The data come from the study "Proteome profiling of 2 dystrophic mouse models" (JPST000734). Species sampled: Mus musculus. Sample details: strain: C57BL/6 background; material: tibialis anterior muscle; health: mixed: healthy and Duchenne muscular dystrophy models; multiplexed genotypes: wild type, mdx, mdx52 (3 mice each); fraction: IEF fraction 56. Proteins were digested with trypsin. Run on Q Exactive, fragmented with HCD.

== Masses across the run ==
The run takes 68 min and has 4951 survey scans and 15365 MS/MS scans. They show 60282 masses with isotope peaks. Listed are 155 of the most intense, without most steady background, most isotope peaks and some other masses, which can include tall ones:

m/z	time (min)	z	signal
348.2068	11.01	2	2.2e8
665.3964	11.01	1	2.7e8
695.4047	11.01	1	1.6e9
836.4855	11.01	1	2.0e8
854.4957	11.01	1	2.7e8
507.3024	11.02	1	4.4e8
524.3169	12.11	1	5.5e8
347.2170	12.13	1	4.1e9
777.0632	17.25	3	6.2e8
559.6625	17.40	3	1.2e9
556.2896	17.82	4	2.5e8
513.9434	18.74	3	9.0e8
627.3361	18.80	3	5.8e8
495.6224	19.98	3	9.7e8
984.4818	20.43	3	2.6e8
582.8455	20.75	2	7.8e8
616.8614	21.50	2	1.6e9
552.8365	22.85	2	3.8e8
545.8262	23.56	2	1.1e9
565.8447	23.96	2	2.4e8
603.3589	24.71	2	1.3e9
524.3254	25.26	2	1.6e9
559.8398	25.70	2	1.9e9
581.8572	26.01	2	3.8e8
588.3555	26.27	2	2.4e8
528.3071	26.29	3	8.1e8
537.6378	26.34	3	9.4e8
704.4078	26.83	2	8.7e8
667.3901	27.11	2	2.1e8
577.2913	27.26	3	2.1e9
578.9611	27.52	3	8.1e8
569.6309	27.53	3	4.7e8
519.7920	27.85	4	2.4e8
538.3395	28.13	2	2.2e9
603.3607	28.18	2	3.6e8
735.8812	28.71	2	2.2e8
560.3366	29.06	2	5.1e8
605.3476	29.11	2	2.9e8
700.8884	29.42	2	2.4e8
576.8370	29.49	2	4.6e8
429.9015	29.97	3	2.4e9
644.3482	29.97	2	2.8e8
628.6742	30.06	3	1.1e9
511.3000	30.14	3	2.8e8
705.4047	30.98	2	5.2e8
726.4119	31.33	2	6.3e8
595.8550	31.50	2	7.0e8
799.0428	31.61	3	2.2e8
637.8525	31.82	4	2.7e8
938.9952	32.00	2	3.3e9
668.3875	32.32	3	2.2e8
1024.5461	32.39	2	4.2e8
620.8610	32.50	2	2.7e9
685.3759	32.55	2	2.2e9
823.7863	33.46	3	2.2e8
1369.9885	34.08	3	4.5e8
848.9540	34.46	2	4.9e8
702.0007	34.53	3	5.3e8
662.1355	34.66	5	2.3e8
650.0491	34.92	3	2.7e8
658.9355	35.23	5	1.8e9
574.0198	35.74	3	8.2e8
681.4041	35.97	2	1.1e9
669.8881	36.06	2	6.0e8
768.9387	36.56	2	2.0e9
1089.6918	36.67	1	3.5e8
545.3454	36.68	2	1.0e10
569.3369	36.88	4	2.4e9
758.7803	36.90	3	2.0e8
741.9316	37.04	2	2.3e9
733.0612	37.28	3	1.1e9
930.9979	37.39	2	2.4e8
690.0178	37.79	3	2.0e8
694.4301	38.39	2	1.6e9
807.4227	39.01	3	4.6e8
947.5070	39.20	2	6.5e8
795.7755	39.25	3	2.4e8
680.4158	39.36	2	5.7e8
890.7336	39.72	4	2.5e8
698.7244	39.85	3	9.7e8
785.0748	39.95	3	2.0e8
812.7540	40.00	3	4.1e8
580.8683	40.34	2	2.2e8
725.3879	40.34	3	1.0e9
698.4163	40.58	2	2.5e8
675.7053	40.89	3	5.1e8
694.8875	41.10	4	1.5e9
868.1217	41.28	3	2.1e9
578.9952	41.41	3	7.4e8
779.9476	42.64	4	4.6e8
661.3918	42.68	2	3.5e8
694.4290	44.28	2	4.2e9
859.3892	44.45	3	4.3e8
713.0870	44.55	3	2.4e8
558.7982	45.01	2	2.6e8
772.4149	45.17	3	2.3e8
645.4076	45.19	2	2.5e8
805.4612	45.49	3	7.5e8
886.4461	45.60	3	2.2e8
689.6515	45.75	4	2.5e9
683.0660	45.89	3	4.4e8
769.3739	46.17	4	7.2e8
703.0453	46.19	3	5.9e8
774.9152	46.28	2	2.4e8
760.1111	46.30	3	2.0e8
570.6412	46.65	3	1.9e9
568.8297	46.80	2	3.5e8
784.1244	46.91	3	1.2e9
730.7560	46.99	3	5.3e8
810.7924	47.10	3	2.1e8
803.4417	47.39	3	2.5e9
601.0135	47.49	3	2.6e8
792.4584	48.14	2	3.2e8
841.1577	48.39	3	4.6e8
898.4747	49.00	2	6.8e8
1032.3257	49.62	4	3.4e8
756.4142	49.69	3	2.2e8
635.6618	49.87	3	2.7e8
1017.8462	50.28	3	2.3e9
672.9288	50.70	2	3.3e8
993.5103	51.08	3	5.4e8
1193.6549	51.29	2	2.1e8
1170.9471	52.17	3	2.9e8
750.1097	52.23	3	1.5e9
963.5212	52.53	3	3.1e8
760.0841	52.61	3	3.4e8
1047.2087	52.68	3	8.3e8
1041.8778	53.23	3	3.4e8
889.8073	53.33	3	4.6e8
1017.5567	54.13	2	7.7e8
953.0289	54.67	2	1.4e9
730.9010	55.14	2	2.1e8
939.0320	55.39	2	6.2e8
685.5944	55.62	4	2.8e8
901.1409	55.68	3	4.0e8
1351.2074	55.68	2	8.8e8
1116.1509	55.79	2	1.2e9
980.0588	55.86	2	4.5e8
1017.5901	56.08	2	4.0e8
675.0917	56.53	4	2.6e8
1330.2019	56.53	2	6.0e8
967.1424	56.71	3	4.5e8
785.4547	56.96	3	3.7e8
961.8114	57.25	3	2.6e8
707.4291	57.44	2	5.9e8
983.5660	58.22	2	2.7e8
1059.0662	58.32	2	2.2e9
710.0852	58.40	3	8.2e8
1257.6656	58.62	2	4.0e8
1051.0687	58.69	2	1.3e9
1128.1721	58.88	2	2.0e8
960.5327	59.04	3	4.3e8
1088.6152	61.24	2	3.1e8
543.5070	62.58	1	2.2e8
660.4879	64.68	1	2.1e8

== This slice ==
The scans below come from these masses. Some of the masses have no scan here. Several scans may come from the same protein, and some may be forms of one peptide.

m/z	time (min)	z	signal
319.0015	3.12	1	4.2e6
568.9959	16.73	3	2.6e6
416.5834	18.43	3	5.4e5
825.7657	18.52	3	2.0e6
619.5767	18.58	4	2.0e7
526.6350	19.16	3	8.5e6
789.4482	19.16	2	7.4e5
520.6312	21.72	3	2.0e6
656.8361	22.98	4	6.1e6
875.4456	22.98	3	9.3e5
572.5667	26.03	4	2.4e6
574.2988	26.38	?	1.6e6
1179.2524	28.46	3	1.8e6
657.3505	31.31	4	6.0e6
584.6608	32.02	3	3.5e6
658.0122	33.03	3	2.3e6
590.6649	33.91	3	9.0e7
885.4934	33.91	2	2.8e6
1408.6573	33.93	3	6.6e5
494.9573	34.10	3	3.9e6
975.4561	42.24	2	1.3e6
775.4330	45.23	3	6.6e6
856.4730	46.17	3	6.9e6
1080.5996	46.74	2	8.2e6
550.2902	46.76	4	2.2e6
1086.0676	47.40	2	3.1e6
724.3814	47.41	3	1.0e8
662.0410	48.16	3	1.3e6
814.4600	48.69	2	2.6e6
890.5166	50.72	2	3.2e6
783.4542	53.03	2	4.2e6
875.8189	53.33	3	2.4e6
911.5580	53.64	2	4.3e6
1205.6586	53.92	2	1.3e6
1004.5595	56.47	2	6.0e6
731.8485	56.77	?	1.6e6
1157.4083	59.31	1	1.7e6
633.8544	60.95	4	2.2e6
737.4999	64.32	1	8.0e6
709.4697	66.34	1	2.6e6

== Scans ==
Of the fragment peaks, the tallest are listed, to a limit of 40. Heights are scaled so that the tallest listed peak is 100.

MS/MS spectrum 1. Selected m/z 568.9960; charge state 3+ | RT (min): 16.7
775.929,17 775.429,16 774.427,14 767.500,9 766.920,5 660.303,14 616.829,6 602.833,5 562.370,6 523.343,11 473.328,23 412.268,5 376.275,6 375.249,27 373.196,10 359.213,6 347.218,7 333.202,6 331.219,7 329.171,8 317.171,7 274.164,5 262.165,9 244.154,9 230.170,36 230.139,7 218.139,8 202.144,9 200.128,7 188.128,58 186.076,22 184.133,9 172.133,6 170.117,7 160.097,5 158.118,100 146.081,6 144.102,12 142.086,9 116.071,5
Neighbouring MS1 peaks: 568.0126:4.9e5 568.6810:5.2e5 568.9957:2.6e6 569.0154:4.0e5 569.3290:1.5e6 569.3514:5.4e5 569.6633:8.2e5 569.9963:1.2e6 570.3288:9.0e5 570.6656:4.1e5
What each peak is:
y1: 376.28
y2: 473.33
y5^2: 523.34
b1: 359.21
b4: 660.30
b7^2: 616.83
a1: 331.22
intact tag: 230.17
Assignment: (+229.16)-EGEDK(+229.16)SQPK(+229.16) (confidence 0.90)
Source protein: Protein phosphatase 1 regulatory subunit 12A (Ppp1r12a, Q9DBR7)

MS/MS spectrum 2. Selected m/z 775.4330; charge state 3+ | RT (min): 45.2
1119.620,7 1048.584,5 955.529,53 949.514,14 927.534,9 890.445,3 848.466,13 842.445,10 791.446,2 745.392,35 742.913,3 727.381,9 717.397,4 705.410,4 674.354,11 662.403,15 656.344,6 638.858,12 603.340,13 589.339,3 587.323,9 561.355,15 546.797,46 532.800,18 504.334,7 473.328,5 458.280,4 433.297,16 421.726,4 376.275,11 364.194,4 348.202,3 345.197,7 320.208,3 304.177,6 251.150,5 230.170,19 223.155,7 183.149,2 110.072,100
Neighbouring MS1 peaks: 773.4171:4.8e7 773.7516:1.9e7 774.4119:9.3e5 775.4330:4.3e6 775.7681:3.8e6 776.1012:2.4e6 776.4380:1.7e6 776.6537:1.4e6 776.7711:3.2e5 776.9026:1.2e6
What each peak is:
y1: 376.28
y2: 433.30
y3: 504.33
y4: 561.36
y5: 662.40
y6: 791.45
y7: 848.47
y8: 949.51
y9: 1048.58
y10: 1119.62
b1: 345.20
b2: 458.28
b3: 587.32
b4: 674.35
b5: 745.39
b6: 842.45
b7: 955.53
b8^2: 546.80
b9^2: 603.34
b10^2: 638.86
b4-H2O: 656.34
b5-H2O: 727.38
a5: 717.40
a7: 927.53
int. LH-CO: 223.16
int. LH: 251.15
int. PLH: 348.20
H immonium: 110.07
intact tag: 230.17
Assignment: (+229.16)-DIESAPLHIAVTGETGAGK(+229.16) (confidence 0.99)
Source protein: T-cell-specific guanine nucleotide triphosphate-binding protein 1 (Tgtp1, Q62293)

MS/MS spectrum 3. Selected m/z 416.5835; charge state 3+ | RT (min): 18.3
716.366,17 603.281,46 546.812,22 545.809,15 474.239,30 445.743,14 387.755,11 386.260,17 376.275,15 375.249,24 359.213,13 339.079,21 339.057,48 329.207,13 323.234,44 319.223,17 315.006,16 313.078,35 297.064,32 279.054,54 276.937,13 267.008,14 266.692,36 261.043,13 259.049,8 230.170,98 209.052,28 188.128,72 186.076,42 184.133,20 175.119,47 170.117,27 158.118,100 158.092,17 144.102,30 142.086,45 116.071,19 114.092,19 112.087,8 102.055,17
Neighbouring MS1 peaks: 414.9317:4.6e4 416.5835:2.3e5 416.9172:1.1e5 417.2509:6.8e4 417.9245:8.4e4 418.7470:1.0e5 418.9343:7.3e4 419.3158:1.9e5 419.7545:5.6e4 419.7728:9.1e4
What each peak is: none
Assignment: none found

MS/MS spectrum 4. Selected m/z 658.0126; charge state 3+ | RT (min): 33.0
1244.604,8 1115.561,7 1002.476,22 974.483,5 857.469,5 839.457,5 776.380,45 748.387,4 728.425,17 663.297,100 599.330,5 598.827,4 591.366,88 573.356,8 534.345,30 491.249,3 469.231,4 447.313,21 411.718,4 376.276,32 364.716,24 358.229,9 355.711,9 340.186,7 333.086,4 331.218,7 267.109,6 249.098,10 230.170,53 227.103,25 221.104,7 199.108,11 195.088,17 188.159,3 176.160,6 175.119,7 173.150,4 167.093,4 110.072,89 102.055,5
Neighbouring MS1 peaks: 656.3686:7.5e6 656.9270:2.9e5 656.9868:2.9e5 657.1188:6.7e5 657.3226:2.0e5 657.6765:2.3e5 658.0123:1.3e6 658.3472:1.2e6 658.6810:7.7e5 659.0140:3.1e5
What each peak is:
y1: 376.28
y2: 447.31
y3: 534.35
y4: 591.37
y5: 728.43
y5^2: 364.72
y6: 857.47
y9^2: 598.83
b1: 331.22
b2: 491.25
b4: 663.30
b5: 776.38
b7: 1002.48
b8: 1115.56
b9: 1244.60
y4-H2O: 573.36
y5-H2O^2: 355.71
y6-H2O: 839.46
a5: 748.39
a7: 974.48
int. HG-CO: 167.09
int. HG: 195.09
int. PE-CO: 199.11
int. PE: 227.10
int. EH-H2O: 249.10
int. EH: 267.11
int. C(+57.02)GD: 333.09
int. IPE: 340.19
int. PELE: 469.23
E immonium: 102.06
H immonium: 110.07
intact tag: 230.17
y9^2 isotope: 599.33
Assignment: (+229.16)-TC(+57.02)GDIPELEHGSAK(+229.16) (confidence 0.99)
Source protein: Complement factor H (Cfh, P06909)

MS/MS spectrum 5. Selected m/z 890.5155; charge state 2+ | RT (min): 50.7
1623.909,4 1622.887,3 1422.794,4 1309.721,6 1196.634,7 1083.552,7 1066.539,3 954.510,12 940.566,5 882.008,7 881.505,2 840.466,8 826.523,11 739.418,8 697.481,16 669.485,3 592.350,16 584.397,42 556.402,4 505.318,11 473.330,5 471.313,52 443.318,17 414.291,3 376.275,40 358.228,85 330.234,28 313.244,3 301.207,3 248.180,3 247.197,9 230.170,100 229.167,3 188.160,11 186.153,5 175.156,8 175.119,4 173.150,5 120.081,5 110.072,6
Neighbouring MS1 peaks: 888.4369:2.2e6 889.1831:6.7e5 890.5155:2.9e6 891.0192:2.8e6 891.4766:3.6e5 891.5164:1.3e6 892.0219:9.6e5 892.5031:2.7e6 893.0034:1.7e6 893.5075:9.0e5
What each peak is:
y1: 376.28
y2: 505.32
y3: 592.35
y4: 739.42
y5: 840.47
y6: 954.51
y7: 1083.55
y8: 1196.63
y9: 1309.72
y10: 1422.79
b1: 358.23
b2: 471.31
b3: 584.40
b4: 697.48
b5: 826.52
b6: 940.57
a1: 330.23
a2: 443.32
a3: 556.40
a4: 669.49
prec-H2O^2: 881.51
prec-NH3^2: 882.01
F immonium: 120.08
intact tag: 230.17
Assignment: (+229.16)-QILLENTFSEK(+229.16) (confidence 0.99)
Source protein: Sacsin (Sacs, Q9JLC8)

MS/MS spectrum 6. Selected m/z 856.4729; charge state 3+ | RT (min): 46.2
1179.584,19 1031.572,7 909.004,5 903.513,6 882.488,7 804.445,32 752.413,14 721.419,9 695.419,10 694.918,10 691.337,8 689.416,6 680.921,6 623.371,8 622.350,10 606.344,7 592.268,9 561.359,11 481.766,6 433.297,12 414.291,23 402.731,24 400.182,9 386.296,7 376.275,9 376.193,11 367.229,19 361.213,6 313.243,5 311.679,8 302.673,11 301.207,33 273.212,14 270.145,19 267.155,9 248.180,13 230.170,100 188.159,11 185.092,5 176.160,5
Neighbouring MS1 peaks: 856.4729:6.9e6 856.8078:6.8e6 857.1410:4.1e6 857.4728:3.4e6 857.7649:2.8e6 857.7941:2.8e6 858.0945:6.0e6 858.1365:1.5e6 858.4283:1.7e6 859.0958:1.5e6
What each peak is:
y1: 376.28
y2: 433.30
y3: 623.37
y4: 752.41
y8: 1179.58
y11^2: 882.49
b1: 301.21
b2: 414.29
b3: 561.36
b4: 689.42
b5: 804.45
b6: 903.51
b7: 1031.57
b8^2: 694.92
y3-NH3: 606.34
a1: 273.21
a2: 386.30
int. PS: 185.09
intact tag: 230.17
b8^2 isotope: 695.42
Assignment: (+229.16)-ALFQDVQK(+229.16)PSQDEW(+3.99)GK(+229.16) (confidence 0.90)
Source protein: Ferritin light chain 1 (Ftl1, P29391)

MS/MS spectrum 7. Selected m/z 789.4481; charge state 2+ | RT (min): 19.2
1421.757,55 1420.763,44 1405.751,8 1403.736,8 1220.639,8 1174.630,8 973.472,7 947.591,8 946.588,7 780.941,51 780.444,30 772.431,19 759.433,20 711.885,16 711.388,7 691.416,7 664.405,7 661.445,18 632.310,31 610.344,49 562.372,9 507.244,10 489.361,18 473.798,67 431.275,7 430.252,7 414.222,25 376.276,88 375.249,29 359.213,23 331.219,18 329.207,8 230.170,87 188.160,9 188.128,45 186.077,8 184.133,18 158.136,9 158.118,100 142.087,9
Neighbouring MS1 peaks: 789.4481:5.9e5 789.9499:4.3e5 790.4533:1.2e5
What each peak is:
y1: 376.28
y2: 489.36
y4: 661.45
y6: 946.59
y6^2: 473.80
y9^2: 610.34
b1: 359.21
b2: 430.25
b4: 632.31
a1: 331.22
prec-H2O^2: 780.44
prec-NH3^2: 780.94
intact tag: 230.17
y6 isotope: 947.59
Assignment: (+229.16)-EASDRETAIK(+229.16) (confidence 0.98)
Source protein: DEP domain-containing mTOR-interacting protein (Deptor, Q570Y9)

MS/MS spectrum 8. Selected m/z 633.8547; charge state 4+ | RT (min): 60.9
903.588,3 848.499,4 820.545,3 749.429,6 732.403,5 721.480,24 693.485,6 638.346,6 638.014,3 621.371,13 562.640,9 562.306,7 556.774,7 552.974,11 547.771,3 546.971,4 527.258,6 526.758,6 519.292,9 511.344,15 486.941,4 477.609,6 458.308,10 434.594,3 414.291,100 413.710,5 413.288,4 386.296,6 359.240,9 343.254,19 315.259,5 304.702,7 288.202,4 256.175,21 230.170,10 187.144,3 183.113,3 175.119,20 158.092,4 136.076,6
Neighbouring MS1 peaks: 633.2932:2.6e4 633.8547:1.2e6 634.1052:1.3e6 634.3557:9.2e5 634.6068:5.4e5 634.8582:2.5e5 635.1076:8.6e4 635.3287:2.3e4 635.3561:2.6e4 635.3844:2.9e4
What each peak is:
y1: 175.12
y2: 288.20
y3: 359.24
y4: 458.31
y5: 621.37
y6: 749.43
y7: 848.50
b1: 343.25
b2: 414.29
b3: 511.34
b5: 721.48
b6: 820.55
y1-NH3: 158.09
y6-NH3: 732.40
b7-H2O: 903.59
a1: 315.26
a2: 386.30
a5: 693.49
Y immonium: 136.08
intact tag: 230.17
Assignment: (+229.16)-LAPPLVTLLSGEPEVQYVALR plus a calcium ion in place of two protons (+37.947 Da), site not determined (confidence 0.90)
Source protein: AP-2 complex subunit beta (Ap2b1, Q9DBG3)

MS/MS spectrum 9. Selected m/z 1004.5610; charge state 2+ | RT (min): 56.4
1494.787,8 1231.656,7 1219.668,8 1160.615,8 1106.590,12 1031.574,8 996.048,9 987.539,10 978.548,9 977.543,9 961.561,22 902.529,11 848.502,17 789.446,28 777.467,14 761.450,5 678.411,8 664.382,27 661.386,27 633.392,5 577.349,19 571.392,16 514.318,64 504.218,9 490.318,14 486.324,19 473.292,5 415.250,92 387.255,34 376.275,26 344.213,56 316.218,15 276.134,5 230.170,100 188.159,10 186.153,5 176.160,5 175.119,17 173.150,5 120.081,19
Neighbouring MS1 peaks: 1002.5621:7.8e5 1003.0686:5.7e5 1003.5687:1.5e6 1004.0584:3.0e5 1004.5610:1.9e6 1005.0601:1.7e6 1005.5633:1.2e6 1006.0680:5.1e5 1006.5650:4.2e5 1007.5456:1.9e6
What each peak is:
y1: 376.28
y2: 490.32
y3: 577.35
y4: 664.38
y5: 777.47
y6: 848.50
y7: 977.54
y8: 1106.59
y9: 1219.67
y11: 1494.79
b1: 344.21
b2: 415.25
b3: 514.32
b4: 661.39
b5: 789.45
b6: 902.53
b7: 1031.57
b8: 1160.62
b9: 1231.66
y2-NH3: 473.29
a1: 316.22
a2: 387.26
a3: 486.32
a4: 633.39
a5: 761.45
prec-NH3^2: 996.05
int. FQ: 276.13
F immonium: 120.08
intact tag: 230.17
y7 isotope: 978.55
Assignment: (+229.16)-NAVFQLEEALSSNK(+229.16) (confidence 0.99)
Source protein: Ubiquitin-like modifier-activating enzyme 6 (Uba6, Q8C7R4)

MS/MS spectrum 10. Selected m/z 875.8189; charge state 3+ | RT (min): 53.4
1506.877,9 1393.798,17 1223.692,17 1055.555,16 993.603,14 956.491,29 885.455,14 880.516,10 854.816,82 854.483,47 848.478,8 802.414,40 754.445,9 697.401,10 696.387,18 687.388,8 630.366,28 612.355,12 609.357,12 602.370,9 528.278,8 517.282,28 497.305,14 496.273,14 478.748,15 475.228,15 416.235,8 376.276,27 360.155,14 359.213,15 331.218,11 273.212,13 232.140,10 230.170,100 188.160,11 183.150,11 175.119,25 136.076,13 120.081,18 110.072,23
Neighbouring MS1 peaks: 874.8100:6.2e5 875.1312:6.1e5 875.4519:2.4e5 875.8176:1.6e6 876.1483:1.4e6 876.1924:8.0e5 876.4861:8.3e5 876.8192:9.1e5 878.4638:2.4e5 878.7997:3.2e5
What each peak is:
y1: 175.12
y6: 993.60
y6^2: 497.31
y8: 1223.69
y8^2: 612.36
y10: 1393.80
y10^2: 697.40
y11: 1506.88
b1: 359.21
b2: 416.24
b3: 517.28
b4: 630.37
b5: 687.39
b6: 802.41
b7-CH4SO: 885.46
b8-CH4SO: 956.49
b9-CH4SO: 1055.56
a1: 331.22
a4: 602.37
prec-CH4SO^3: 854.48
F immonium: 120.08
intact tag: 230.17
prec-CH4SO^3 isotope: 854.82
Assignment: (+229.16)-EGTIGDM(+15.99)AVLGITESFQVK(+229.16)R (confidence 0.99)
Source protein: T-complex protein 1 subunit beta (Cct2, P80314)

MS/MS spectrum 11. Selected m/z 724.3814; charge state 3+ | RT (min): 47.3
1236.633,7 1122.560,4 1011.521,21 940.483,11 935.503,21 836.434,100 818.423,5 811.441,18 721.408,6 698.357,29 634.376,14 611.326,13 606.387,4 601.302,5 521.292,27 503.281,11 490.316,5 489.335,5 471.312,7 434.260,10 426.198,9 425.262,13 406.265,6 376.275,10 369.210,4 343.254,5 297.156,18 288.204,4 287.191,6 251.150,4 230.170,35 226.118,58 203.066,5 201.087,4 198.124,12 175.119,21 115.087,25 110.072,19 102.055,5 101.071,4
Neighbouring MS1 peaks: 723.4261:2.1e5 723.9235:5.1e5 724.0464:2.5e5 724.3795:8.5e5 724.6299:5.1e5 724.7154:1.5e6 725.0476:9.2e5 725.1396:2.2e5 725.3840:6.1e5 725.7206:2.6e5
What each peak is:
y1: 175.12
y2: 288.20
y3: 425.26
y5: 611.33
y6: 698.36
y7: 811.44
y8: 940.48
y9: 1011.52
y11: 1236.63
b1: 287.19
b2: 434.26
b3: 521.29
b4: 634.38
b5: 721.41
b6: 836.43
b7: 935.50
y10-NH3: 1122.56
b3-H2O: 503.28
b6-H2O: 818.42
a2: 406.27
int. PQ-CO: 198.12
int. AE: 201.09
int. SD: 203.07
int. PQ: 226.12
int. HL: 251.15
int. PQA: 297.16
int. PQAE: 426.20
Q immonium: 101.07
E immonium: 102.06
H immonium: 110.07
intact tag: 230.17
Assignment: (+229.16)-GFSLSDVPQAEISGEHLR (confidence 0.99)
Source protein: Glypican-1 (Gpc1, Q9QZF2)

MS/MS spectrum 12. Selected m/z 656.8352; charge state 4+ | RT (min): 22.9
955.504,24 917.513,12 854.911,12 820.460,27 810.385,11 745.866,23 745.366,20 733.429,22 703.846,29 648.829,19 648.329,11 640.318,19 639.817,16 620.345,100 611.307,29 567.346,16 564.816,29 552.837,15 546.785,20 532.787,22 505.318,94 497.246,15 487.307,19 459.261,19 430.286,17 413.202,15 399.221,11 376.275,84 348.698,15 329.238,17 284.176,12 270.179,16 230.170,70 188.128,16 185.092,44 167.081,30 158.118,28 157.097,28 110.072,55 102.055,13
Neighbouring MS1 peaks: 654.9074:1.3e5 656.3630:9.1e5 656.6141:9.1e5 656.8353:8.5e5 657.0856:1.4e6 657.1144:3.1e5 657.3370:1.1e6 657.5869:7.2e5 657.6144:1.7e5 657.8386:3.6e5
What each peak is:
y1: 376.28
y2: 505.32
y3: 620.35
y4: 733.43
y5: 820.46
y6: 917.51
y6^2: 459.26
b1: 329.24
b2: 430.29
b3: 567.35
b3^2: 284.18
b4^2: 348.70
b5^2: 399.22
b7: 955.50
b8^2: 546.79
b9^2: 611.31
b10^2: 639.82
b11^2: 703.85
y2-H2O: 487.31
b12-H2O^2: 745.37
b13-NH3^2: 810.39
int. PS-CO: 157.10
int. PS-H2O: 167.08
int. PS: 185.09
int. PSID: 413.20
E immonium: 102.06
H immonium: 110.07
intact tag: 230.17
b10^2 isotope: 640.32
b12-H2O^2 isotope: 745.87
Assignment: (+229.16)-VTHETSAHEGQTEAPSIDEK(+229.16) (confidence 0.99)
Source protein: Ubiquitin carboxyl-terminal hydrolase isozyme L3 (Uchl3, Q9JKB1) (or a close relative)

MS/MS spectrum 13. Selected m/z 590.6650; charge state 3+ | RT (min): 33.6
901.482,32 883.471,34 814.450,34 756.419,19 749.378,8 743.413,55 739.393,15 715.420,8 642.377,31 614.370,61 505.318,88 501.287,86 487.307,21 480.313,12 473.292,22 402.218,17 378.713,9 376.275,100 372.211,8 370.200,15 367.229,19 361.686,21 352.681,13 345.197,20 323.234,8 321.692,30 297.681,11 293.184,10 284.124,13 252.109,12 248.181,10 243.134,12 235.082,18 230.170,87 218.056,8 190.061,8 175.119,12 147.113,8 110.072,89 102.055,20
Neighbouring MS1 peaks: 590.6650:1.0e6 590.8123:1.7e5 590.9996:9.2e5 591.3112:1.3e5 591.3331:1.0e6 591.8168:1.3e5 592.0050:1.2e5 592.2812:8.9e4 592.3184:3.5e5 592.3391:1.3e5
What each peak is:
y1: 376.28
y2: 505.32
y3: 642.38
y3^2: 321.69
y4: 756.42
y4^2: 378.71
b1: 345.20
b2: 402.22
b3: 501.29
b4: 614.37
b5: 743.41
b6: 814.45
b7: 901.48
y2-H2O: 487.31
y4-NH3: 739.39
y4-NH3^2: 370.20
b7-H2O: 883.47
a3: 473.29
a5: 715.42
int. IE: 243.13
int. NH: 252.11
E immonium: 102.06
H immonium: 110.07
intact tag: 230.17
Assignment: (+229.16)-DGVIEASINHEK(+229.16) (confidence 0.99)
Source protein: 26S proteasome non-ATPase regulatory subunit 3 (Psmd3, P14685)

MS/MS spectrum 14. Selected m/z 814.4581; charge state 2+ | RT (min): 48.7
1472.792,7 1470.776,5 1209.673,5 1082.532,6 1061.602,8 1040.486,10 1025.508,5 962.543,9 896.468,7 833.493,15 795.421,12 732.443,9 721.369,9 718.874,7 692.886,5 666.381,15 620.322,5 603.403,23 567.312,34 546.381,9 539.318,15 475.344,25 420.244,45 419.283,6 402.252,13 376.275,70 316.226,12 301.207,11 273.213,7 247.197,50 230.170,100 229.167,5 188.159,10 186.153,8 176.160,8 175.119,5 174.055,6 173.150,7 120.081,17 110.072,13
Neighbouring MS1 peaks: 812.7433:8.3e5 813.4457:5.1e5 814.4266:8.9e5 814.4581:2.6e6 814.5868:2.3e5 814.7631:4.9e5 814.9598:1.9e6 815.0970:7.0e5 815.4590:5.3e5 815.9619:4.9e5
What each peak is:
y1: 376.28
y2: 475.34
y3: 546.38
y4: 603.40
y5: 732.44
y6: 833.49
y7: 962.54
y8: 1061.60
b1: 420.24
b2: 567.31
b3: 666.38
b4: 795.42
b5: 896.47
b6: 1025.51
b7: 1082.53
a2: 539.32
F immonium: 120.08
intact tag: 230.17
Assignment: (+229.16)-W(+3.99)FVETEGAVK(+229.16) (confidence 0.90)
Source protein: Acetyl-CoA carboxylase 2 (Acacb, E9Q4Z2)

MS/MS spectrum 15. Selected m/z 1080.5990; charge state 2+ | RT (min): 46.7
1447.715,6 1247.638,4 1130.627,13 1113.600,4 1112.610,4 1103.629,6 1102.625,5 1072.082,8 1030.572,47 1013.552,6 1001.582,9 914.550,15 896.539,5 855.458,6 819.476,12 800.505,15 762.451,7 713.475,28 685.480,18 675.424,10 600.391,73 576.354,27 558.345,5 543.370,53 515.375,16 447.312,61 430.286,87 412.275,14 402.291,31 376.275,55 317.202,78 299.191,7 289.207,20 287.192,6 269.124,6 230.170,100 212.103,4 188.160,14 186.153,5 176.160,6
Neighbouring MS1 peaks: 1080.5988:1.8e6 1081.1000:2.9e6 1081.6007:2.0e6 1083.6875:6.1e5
What each peak is:
y1: 376.28
y2: 447.31
y3: 576.35
y4: 675.42
y5: 762.45
y6: 819.48
y8: 1030.57
y12: 1447.72
b1: 317.20
b2: 430.29
b3: 543.37
b4: 600.39
b5: 713.48
b6: 800.51
b7: 914.55
b8: 1001.58
b9: 1130.63
y3-H2O: 558.35
y8-NH3: 1013.55
b2-H2O: 412.28
b7-H2O: 896.54
b9-H2O: 1112.61
b9-NH3: 1113.60
a1: 289.21
a2: 402.29
a3: 515.38
a5: 685.48
a9: 1102.63
prec-NH3^2: 1072.08
int. PN: 212.10
int. PNG: 269.12
intact tag: 230.17
a9 isotope: 1103.63
Assignment: (+229.16)-SLLGLSNSEPNGSVEAK(+229.16) (confidence 0.99)
Source protein: Striatin-3 (Strn3, Q9ERG2)

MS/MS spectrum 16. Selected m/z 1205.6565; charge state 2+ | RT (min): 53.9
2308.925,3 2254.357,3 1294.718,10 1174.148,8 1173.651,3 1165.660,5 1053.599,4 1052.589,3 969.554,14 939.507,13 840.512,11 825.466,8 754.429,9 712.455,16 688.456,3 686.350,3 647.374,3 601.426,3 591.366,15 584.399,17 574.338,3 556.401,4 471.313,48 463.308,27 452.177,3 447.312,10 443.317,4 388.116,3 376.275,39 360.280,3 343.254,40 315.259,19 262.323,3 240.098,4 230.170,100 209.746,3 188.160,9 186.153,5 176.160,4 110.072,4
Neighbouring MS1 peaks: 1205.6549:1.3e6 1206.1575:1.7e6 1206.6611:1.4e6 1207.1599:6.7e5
What each peak is:
y1: 376.28
y2: 463.31
y3: 591.37
y4: 754.43
y5: 825.47
y6: 939.51
y7: 1052.59
y9: 1294.72
b1: 343.25
b2: 471.31
b3: 584.40
b4: 712.46
b5: 840.51
b6: 969.55
y3-NH3: 574.34
a1: 315.26
a2: 443.32
a3: 556.40
prec-CH4SO^2: 1173.65
intact tag: 230.17
y7 isotope: 1053.60
prec-CH4SO^2 isotope: 1174.15
Assignment: (+229.16)-LQLQQEM(+15.99)ELLNAYQSK(+229.16) (confidence 0.99)
Source protein: Serine/threonine-protein kinase TAO3 (Taok3, Q8BYC6)

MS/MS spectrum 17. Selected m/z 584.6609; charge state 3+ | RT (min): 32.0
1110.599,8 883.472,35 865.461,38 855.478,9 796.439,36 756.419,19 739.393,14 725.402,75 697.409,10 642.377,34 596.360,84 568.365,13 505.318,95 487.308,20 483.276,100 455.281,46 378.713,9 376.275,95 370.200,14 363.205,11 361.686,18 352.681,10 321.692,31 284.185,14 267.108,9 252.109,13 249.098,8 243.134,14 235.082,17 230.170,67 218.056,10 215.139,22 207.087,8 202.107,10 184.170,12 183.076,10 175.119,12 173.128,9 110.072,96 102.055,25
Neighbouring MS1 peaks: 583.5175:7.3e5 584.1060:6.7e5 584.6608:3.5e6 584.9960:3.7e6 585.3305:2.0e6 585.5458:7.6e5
Compared with scan 13, the neutral mass is about 18.01 Da lighter. Shared peaks include that scan's y1, y2, y3, y3^2, y4 and y4^2. Shifted by that mass: scan 13's b3 to 483.28, b4 to 596.36, b5 to 725.40, b6 to 796.44, b7 to 883.47.
What each peak is:
y1: 376.28
y2: 505.32
y3: 642.38
y3^2: 321.69
y4: 756.42
y4^2: 378.71
b3: 483.28
b4: 596.36
b5: 725.40
b6: 796.44
b7: 883.47
b9: 1110.60
y2-H2O: 487.31
y4-NH3: 739.39
y4-NH3^2: 370.20
b7-H2O: 865.46
a3: 455.28
a4: 568.37
a5: 697.41
a7: 855.48
int. IE-CO: 215.14
int. IE: 243.13
int. HE-H2O: 249.10
int. NH: 252.11
int. HE: 267.11
E immonium: 102.06
H immonium: 110.07
intact tag: 230.17
Assignment: (+229.16)-D(-18.01)GVIEASINHEK(+229.16) (confidence 0.85)
Source protein: 26S proteasome non-ATPase regulatory subunit 3 (Psmd3, P14685)

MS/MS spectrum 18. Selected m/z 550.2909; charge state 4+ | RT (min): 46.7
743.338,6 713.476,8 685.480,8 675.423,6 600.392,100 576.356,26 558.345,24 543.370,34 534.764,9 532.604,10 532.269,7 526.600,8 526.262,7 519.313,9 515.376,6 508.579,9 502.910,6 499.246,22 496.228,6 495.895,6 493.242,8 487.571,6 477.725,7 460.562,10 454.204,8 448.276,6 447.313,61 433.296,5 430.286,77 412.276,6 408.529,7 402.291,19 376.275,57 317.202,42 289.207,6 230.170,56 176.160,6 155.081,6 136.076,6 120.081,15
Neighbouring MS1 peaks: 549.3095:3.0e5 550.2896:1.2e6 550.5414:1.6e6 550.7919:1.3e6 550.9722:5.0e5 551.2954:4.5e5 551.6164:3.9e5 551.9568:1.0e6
Compared with scan 15, this peptide measures about 37.95 Da heavier. Shared peaks include scan 15's b2, b3, b4, b5, y1, y2, y3 and y4.
What each peak is:
y1: 376.28
y2: 447.31
y3: 576.36
y4: 675.42
y12^2: 743.34
b1: 317.20
b2: 430.29
b3: 543.37
b4: 600.39
b5: 713.48
y3-H2O: 558.35
b2-H2O: 412.28
a1: 289.21
a2: 402.29
a3: 515.38
a5: 685.48
intact tag: 230.17
Assignment: (+229.16)-SLLGLSNSEPNGSVEAK(+229.16) + a calcium ion in place of two protons (+37.947 Da) (site open) (confidence 0.90)
Source protein: Striatin-3 (Strn3, Q9ERG2)

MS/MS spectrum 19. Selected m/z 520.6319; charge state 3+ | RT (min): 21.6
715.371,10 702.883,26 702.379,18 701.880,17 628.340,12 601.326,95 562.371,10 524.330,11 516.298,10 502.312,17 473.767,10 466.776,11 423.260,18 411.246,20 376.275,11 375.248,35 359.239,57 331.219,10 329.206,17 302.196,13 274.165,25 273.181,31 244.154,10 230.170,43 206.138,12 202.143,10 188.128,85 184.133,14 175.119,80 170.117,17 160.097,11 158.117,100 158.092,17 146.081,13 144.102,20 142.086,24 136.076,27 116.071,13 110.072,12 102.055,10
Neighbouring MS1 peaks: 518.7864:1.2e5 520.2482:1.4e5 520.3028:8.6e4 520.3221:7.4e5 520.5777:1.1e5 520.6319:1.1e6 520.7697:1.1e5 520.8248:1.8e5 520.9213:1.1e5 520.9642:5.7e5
What each peak is:
y1: 175.12
y3: 359.24
y6: 628.34
y7: 715.37
b3^2: 423.26
b4^2: 466.78
b7^2: 601.33
y1-NH3: 158.09
a1: 331.22
E immonium: 102.06
intact tag: 230.17
Assignment: (+229.16)-EK(+229.16)ESPGDLAR (confidence 0.90)
Source protein: Zinc finger ZZ-type and EF-hand domain-containing protein 1 (Zzef1, Q5SSH7)

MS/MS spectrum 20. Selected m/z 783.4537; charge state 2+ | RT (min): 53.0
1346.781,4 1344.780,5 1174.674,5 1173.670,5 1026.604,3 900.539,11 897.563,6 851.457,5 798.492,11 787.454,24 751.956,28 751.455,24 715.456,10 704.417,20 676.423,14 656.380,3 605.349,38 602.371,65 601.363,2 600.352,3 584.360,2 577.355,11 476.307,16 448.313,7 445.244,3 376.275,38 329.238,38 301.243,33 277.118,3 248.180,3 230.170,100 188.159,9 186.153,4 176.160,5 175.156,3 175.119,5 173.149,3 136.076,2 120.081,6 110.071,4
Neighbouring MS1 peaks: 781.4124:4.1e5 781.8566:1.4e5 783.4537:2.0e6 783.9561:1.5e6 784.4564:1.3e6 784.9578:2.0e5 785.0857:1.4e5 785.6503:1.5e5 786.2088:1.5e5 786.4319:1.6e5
What each peak is:
y1: 376.28
y3: 602.37
y4: 715.46
b1: 329.24
b2: 476.31
b3: 605.35
b4: 704.42
b5: 851.46
y3-H2O: 584.36
y5-CH4SO: 798.49
y6-CH4SO: 897.56
y7-CH4SO: 1026.60
y8-CH4SO: 1173.67
b5-CH4SO: 787.45
b6-CH4SO: 900.54
a1: 301.24
a2: 448.31
a3: 577.36
a4: 676.42
prec-CH4SO^2: 751.46
int. FE: 277.12
F immonium: 120.08
intact tag: 230.17
prec-CH4SO^2 isotope: 751.96
y8-CH4SO isotope: 1174.67
Assignment: (+229.16)-VFEVM(+15.99)LPEK(+229.16) (confidence 0.99)
Source protein: Sacsin (Sacs, Q9JLC8)

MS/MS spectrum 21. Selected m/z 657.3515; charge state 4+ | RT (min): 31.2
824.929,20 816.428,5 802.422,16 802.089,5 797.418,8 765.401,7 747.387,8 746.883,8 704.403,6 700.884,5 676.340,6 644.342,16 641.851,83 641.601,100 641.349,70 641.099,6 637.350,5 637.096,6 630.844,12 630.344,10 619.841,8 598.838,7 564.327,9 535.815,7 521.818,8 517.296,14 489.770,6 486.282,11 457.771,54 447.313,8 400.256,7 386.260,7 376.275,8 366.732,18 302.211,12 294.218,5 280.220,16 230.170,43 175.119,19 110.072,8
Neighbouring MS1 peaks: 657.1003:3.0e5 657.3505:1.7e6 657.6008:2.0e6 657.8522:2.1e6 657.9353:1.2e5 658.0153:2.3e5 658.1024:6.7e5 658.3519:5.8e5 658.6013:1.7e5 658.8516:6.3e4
What each peak is:
y1: 175.12
y3^2: 302.21
y4^2: 366.73
y7^2: 517.30
y11^2: 746.88
y13^2: 824.93
b1^2: 294.22
b4^2: 489.77
b8^2: 676.34
y6-H2O^2: 457.77
prec-CH4SO^4: 641.35
intact tag: 230.17
prec-CH4SO^4 isotope: 641.60
prec-CH4SO^4 2nd isotope: 641.85
y11^2 isotope: 747.39
Assignment: (+229.16)-K(+229.16)M(+15.99)EDGVGC(+57.02)LETAEEAK(+229.16)R (confidence 0.99)
Source protein: Myosin-9 (Myh9, Q8VDD5)

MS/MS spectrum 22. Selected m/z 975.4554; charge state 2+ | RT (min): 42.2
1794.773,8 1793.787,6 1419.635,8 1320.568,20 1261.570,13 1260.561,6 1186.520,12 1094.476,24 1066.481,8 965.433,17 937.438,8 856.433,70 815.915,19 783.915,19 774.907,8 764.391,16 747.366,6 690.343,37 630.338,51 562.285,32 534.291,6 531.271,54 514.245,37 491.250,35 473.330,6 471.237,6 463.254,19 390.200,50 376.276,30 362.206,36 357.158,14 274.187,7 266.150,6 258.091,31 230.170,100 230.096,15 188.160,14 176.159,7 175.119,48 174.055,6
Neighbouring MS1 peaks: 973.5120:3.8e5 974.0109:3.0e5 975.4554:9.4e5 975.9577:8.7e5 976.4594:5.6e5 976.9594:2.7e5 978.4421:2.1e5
What each peak is:
y1: 175.12
y2: 274.19
y4: 531.27
y5: 630.34
y7: 856.43
y10: 1260.56
b1: 390.20
b2: 491.25
b3: 562.29
b4: 690.34
b5: 747.37
b6: 965.43
b7: 1094.48
b9: 1320.57
b10: 1419.64
y4-NH3: 514.25
y9-NH3: 1186.52
a1: 362.21
a2: 463.25
a3: 534.29
a6: 937.44
a7: 1066.48
int. PC(+57.02)-CO: 230.10
int. PC(+57.02): 258.09
int. VPC(+57.02): 357.16
intact tag: 230.17
Assignment: (+229.16)-C(+57.02)TAQGW(+31.99)EPEVPC(+57.02)VR (confidence 0.90)
Source protein: Complement factor H (Cfh, P06909)

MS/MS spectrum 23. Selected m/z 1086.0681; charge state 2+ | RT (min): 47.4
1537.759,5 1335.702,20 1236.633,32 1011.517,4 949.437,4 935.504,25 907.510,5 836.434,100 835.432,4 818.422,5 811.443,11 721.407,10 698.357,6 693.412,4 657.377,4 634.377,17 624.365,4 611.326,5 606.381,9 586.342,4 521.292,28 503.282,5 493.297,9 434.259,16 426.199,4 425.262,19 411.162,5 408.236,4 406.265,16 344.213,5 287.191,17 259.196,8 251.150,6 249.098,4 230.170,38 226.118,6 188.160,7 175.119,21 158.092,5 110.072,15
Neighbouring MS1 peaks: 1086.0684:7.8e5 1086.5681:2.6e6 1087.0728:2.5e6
Same neutral mass as scan 11, in a different charge state and at about the same time. The peaks in common include that scan's b7, y1, y3, y5, y6, y7, y9 and y11.
What each peak is:
y1: 175.12
y3: 425.26
y5: 611.33
y6: 698.36
y7: 811.44
y9: 1011.52
y11: 1236.63
y12: 1335.70
y14: 1537.76
b1: 287.19
b2: 434.26
b3: 521.29
b4: 634.38
b5: 721.41
b6: 836.43
b7: 935.50
y1-NH3: 158.09
y3-NH3: 408.24
b3-H2O: 503.28
b6-H2O: 818.42
a1: 259.20
a2: 406.27
a3: 493.30
a4: 606.38
a5: 693.41
a7: 907.51
int. PQ: 226.12
int. HL: 251.15
int. SGEH: 411.16
int. PQAE: 426.20
H immonium: 110.07
intact tag: 230.17
Assignment: (+229.16)-GFSLSDVPQAEISGEHLR (confidence 0.99)
Source protein: Glypican-1 (Gpc1, Q9QZF2)

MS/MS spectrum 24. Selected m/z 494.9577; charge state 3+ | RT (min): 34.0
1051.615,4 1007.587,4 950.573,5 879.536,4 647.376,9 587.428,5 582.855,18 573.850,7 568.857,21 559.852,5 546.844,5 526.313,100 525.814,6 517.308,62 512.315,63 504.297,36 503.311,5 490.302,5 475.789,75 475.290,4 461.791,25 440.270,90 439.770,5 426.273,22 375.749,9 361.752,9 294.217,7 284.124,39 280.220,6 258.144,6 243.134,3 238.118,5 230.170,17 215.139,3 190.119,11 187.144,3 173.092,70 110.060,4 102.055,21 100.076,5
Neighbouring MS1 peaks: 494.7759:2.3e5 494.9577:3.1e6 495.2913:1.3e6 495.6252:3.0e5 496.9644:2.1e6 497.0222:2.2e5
What each peak is: none
Assignment: unidentified

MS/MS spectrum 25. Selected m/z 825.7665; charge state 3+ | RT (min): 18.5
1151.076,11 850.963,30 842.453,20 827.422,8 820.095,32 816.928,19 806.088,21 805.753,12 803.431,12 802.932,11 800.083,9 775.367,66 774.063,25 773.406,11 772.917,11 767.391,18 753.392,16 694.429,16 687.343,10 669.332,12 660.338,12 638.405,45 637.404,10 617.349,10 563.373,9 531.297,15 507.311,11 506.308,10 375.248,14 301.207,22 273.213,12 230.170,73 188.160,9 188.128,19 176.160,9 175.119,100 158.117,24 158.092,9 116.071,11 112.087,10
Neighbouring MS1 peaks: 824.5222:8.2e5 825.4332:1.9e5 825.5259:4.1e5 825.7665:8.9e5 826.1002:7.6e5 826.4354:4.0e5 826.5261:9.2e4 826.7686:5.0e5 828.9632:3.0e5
What each peak is:
y1: 175.12
y5: 617.35
y13^2: 850.96
b1: 301.21
b3: 531.30
b4: 660.34
b5: 775.37
b10^2: 767.39
b11^2: 816.93
b17^2: 1151.08
y1-NH3: 158.09
y13-NH3^2: 842.45
a1: 273.21
prec-NH3^3: 820.10
int. PEATNR: 669.33
R-NH3 immonium: 112.09
intact tag: 230.17
Assignment: (+229.16)-ATEEDGSEQK(+229.16)VPEATNRR (confidence 0.90)
Source protein: Antithrombin-III (Serpinc1, P32261)

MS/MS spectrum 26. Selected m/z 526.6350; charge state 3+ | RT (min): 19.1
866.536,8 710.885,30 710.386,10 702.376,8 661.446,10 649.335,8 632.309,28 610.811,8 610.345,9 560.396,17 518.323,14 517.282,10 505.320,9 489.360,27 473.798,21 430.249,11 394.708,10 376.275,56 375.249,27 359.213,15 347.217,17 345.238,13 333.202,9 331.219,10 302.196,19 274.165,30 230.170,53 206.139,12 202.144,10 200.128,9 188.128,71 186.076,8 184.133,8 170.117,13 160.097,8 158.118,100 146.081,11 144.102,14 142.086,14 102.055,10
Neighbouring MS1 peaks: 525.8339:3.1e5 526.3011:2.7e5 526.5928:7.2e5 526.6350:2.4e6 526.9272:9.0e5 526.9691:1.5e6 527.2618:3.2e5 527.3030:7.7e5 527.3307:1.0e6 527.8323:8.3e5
Same neutral mass as scan 7, in a different charge state and at about the same time. The peaks in common include scan 7's b1, b2, b4, y1, y2, y4, y6^2 and y9^2.
What each peak is:
y1: 376.28
y2: 489.36
y3: 560.40
y4: 661.45
y6^2: 473.80
y9^2: 610.35
b1: 359.21
b2: 430.25
b3: 517.28
b4: 632.31
b5^2: 394.71
a1: 331.22
E immonium: 102.06
intact tag: 230.17
Assignment: (+229.16)-EASDRETAIK(+229.16) (confidence 0.99)
Source protein: DEP domain-containing mTOR-interacting protein (Deptor, Q570Y9)

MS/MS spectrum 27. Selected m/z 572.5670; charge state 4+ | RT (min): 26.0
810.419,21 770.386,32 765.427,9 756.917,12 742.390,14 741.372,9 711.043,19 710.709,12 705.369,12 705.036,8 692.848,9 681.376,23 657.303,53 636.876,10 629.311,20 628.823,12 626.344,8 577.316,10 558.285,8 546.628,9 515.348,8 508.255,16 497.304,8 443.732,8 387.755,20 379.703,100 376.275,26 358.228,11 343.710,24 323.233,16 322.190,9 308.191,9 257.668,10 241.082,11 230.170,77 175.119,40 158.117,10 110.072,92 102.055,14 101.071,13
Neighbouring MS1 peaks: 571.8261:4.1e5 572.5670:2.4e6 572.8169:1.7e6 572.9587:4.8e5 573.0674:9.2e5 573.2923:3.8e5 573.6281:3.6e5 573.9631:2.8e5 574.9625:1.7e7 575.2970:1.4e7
What each peak is:
y1: 175.12
y3^2: 323.23
y4^2: 387.76
y8^2: 636.88
y10^2: 765.43
b1: 358.23
b2^2: 257.67
b3^2: 322.19
b4^2: 379.70
b5^2: 443.73
b6^2: 508.26
b8^2: 628.82
b9^2: 692.85
y2-NH3: 515.35
y10-NH3^2: 756.92
b2-NH3: 497.30
b3-NH3: 626.34
b4-NH3: 741.37
Q immonium: 101.07
E immonium: 102.06
intact tag: 230.17
Assignment: (+229.16)-QREDQEQLQEEIK(+229.16)R (confidence 0.99)
Source protein: A-kinase anchor protein 9 (Akap9, Q70FJ1)

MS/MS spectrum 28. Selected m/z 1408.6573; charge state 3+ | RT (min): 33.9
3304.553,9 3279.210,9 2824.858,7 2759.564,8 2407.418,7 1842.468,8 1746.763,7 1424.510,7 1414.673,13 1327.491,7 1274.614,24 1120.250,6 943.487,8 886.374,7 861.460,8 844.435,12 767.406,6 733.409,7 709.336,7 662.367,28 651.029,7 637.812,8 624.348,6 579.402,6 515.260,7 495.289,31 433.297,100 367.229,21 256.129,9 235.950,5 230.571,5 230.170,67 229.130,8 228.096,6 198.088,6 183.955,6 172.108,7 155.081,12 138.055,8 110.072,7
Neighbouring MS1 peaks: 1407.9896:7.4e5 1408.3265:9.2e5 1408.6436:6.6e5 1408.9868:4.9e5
What each peak is: none
Assignment: no reliable match

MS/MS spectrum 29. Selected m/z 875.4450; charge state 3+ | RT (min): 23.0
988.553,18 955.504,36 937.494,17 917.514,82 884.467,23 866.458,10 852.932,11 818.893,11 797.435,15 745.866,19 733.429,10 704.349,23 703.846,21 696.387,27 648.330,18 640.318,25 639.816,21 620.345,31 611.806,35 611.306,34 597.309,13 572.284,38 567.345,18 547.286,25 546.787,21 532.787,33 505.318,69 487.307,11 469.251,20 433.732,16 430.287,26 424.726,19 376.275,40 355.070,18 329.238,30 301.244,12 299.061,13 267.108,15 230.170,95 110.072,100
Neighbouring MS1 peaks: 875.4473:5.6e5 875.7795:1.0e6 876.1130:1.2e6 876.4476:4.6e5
The same neutral mass as scan 12, at another charge and at about the same time. Recurring here: scan 12's b9^2, b10^2, b11^2, y1, y2, y3, y4 and y6.
What each peak is:
y1: 376.28
y2: 505.32
y3: 620.35
y4: 733.43
y6: 917.51
y7: 988.55
b1: 329.24
b2: 430.29
b3: 567.35
b4: 696.39
b5: 797.44
b6: 884.47
b7: 955.50
b8^2: 546.79
b9^2: 611.31
b10^2: 639.82
b11^2: 703.85
b13^2: 818.89
y2-H2O: 487.31
b6-H2O: 866.46
b6-H2O^2: 433.73
b7-H2O: 937.49
b7-H2O^2: 469.25
a1: 301.24
int. HE: 267.11
H immonium: 110.07
intact tag: 230.17
b8^2 isotope: 547.29
b9^2 isotope: 611.81
b10^2 isotope: 640.32
b11^2 isotope: 704.35
Assignment: (+229.16)-VTHETSAHEGQTEAPSIDEK(+229.16) (confidence 0.99)
Source protein: Ubiquitin carboxyl-terminal hydrolase isozyme L3 (Uchl3, Q9JKB1) (or a close relative)

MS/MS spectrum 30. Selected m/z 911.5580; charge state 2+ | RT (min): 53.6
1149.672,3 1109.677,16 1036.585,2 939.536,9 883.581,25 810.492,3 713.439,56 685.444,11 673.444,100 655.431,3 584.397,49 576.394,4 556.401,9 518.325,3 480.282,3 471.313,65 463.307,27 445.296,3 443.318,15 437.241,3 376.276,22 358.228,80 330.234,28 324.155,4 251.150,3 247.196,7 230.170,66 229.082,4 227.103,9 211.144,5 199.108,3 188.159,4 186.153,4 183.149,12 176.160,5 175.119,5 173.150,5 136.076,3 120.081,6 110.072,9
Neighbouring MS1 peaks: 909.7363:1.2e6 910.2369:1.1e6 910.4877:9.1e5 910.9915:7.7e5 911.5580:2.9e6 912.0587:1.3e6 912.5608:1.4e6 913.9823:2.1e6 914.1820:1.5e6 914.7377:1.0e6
What each peak is:
y1: 376.28
y2: 463.31
y3: 576.39
y4: 673.44
y6: 883.58
y8: 1109.68
b1: 358.23
b2: 471.31
b3: 584.40
b4: 713.44
b5: 810.49
b6: 939.54
b7: 1036.59
b8: 1149.67
y2-H2O: 445.30
y4-H2O: 655.43
a1: 330.23
a2: 443.32
a3: 556.40
a4: 685.44
int. PI-CO: 183.15
int. EP-CO: 199.11
int. PI: 211.14
int. EP: 227.10
int. PEP: 324.16
int. PEPI: 437.24
intact tag: 230.17
Assignment: (+229.16)-QLLEPEPIPLSK(+229.16) (confidence 0.99)
Source protein: Oxysterol-binding protein-related protein 6 (Osbpl6, Q8BXR9)

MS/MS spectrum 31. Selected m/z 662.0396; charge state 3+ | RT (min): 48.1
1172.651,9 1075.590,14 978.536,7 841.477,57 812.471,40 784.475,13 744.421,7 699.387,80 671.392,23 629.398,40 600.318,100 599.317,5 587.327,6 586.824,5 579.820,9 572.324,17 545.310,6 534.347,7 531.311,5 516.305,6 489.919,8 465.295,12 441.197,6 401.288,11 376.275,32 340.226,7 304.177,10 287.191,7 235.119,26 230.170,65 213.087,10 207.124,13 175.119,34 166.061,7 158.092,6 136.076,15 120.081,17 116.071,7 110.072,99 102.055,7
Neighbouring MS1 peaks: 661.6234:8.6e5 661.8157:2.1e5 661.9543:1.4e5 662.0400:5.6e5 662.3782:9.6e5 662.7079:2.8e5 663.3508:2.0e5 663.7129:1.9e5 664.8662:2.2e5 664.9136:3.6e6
What each peak is:
y1: 175.12
y3: 401.29
y5: 629.40
y6: 744.42
y7: 841.48
y8: 978.54
y9: 1075.59
y10: 1172.65
y10^2: 586.82
b1: 287.19
b4: 600.32
b5: 699.39
b6: 812.47
b9^2: 572.32
y1-NH3: 158.09
a5: 671.39
a6: 784.48
int. PH-CO: 207.12
int. PD: 213.09
int. PH: 235.12
int. PDVE: 441.20
E immonium: 102.06
H immonium: 110.07
intact tag: 230.17
y10^2 isotope: 587.33
Assignment: (+229.16)-GPSEVLPPHPDVELLR (confidence 0.99)
Source protein: mRNA (2'-O-methyladenosine-N(6)-)-methyltransferase (Pcif1, P59114)

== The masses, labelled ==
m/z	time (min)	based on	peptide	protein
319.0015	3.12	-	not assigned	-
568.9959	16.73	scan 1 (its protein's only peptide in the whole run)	(+229.16)-EGEDK(+229.16)SQPK(+229.16)	Ppp1r12a (rests on one peptide)
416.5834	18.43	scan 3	not assigned	-
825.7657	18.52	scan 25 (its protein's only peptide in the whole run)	(+229.16)-ATEEDGSEQK(+229.16)VPEATNRR	Serpinc1 (rests on one peptide)
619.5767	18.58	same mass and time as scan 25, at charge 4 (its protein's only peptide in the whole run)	(+229.16)-ATEEDGSEQK(+229.16)VPEATNRR	Serpinc1 (rests on one peptide)
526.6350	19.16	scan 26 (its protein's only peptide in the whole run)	(+229.16)-EASDRETAIK(+229.16)	Deptor (rests on one peptide)
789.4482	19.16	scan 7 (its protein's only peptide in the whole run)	(+229.16)-EASDRETAIK(+229.16)	Deptor (rests on one peptide)
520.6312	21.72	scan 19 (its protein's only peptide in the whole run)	(+229.16)-EK(+229.16)ESPGDLAR	Zzef1 (rests on one peptide)
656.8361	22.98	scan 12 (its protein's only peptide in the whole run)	(+229.16)-VTHETSAHEGQTEAPSIDEK(+229.16)	Uchl3 (or a close relative) (rests on one peptide)
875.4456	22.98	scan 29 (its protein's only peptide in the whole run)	(+229.16)-VTHETSAHEGQTEAPSIDEK(+229.16)	Uchl3 (or a close relative) (rests on one peptide)
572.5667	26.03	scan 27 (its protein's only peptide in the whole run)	(+229.16)-QREDQEQLQEEIK(+229.16)R	Akap9 (rests on one peptide)
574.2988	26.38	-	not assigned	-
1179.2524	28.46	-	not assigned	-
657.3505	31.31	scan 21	(+229.16)-K(+229.16)M(+15.99)EDGVGC(+57.02)LETAEEAK(+229.16)R	Myh9
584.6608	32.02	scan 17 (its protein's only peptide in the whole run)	(+229.16)-D(-18.01)GVIEASINHEK(+229.16)	Psmd3 (rests on one peptide)
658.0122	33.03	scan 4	(+229.16)-TC(+57.02)GDIPELEHGSAK(+229.16)	Cfh
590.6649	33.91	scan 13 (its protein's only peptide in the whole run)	(+229.16)-DGVIEASINHEK(+229.16)	Psmd3 (rests on one peptide)
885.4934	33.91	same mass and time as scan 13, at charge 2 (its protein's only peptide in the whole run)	(+229.16)-DGVIEASINHEK(+229.16)	Psmd3 (rests on one peptide)
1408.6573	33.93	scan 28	not assigned	-
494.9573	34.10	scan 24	not assigned	-
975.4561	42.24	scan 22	(+229.16)-C(+57.02)TAQGW(+31.99)EPEVPC(+57.02)VR	Cfh
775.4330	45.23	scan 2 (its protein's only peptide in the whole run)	(+229.16)-DIESAPLHIAVTGETGAGK(+229.16)	Tgtp1 (rests on one peptide)
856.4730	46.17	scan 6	(+229.16)-ALFQDVQK(+229.16)PSQDEW(+3.99)GK(+229.16)	Ftl1
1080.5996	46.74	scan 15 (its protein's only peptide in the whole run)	(+229.16)-SLLGLSNSEPNGSVEAK(+229.16)	Strn3 (rests on one peptide)
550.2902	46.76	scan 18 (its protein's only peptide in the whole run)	(+229.16)-SLLGLSNSEPNGSVEAK(+229.16) with a calcium ion in place of two protons (+37.947 Da) (unlocalised)	Strn3 (rests on one peptide)
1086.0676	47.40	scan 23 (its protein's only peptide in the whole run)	(+229.16)-GFSLSDVPQAEISGEHLR	Gpc1 (rests on one peptide)
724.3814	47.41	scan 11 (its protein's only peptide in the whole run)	(+229.16)-GFSLSDVPQAEISGEHLR	Gpc1 (rests on one peptide)
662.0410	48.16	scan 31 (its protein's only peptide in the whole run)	(+229.16)-GPSEVLPPHPDVELLR	Pcif1 (rests on one peptide)
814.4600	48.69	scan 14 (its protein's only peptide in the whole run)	(+229.16)-W(+3.99)FVETEGAVK(+229.16)	Acacb (rests on one peptide)
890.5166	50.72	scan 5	(+229.16)-QILLENTFSEK(+229.16)	Sacs
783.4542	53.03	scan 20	(+229.16)-VFEVM(+15.99)LPEK(+229.16)	Sacs
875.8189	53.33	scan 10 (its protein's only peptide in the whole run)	(+229.16)-EGTIGDM(+15.99)AVLGITESFQVK(+229.16)R	Cct2 (rests on one peptide)
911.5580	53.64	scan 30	(+229.16)-QLLEPEPIPLSK(+229.16)	Osbpl6
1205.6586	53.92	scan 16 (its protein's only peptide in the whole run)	(+229.16)-LQLQQEM(+15.99)ELLNAYQSK(+229.16)	Taok3 (rests on one peptide)
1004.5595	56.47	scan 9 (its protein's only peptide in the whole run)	(+229.16)-NAVFQLEEALSSNK(+229.16)	Uba6 (rests on one peptide)
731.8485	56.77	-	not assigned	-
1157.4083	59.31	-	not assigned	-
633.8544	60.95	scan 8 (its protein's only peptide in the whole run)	(+229.16)-LAPPLVTLLSGEPEVQYVALR plus a calcium ion in place of two protons (+37.947 Da), site not determined	Ap2b1 (rests on one peptide)
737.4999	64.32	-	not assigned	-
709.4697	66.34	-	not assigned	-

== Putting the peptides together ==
- Scans 4 and 22: 2 peptides of Complement factor H (Cfh, P06909). These scans cover residues 374-387 and 689-702 of its 1234 residues.
- Scans 5 and 20: 2 peptides of Sacsin (Sacs, Q9JLC8). These scans cover residues 2046-2056 and 3549-3557 of its 4582 residues.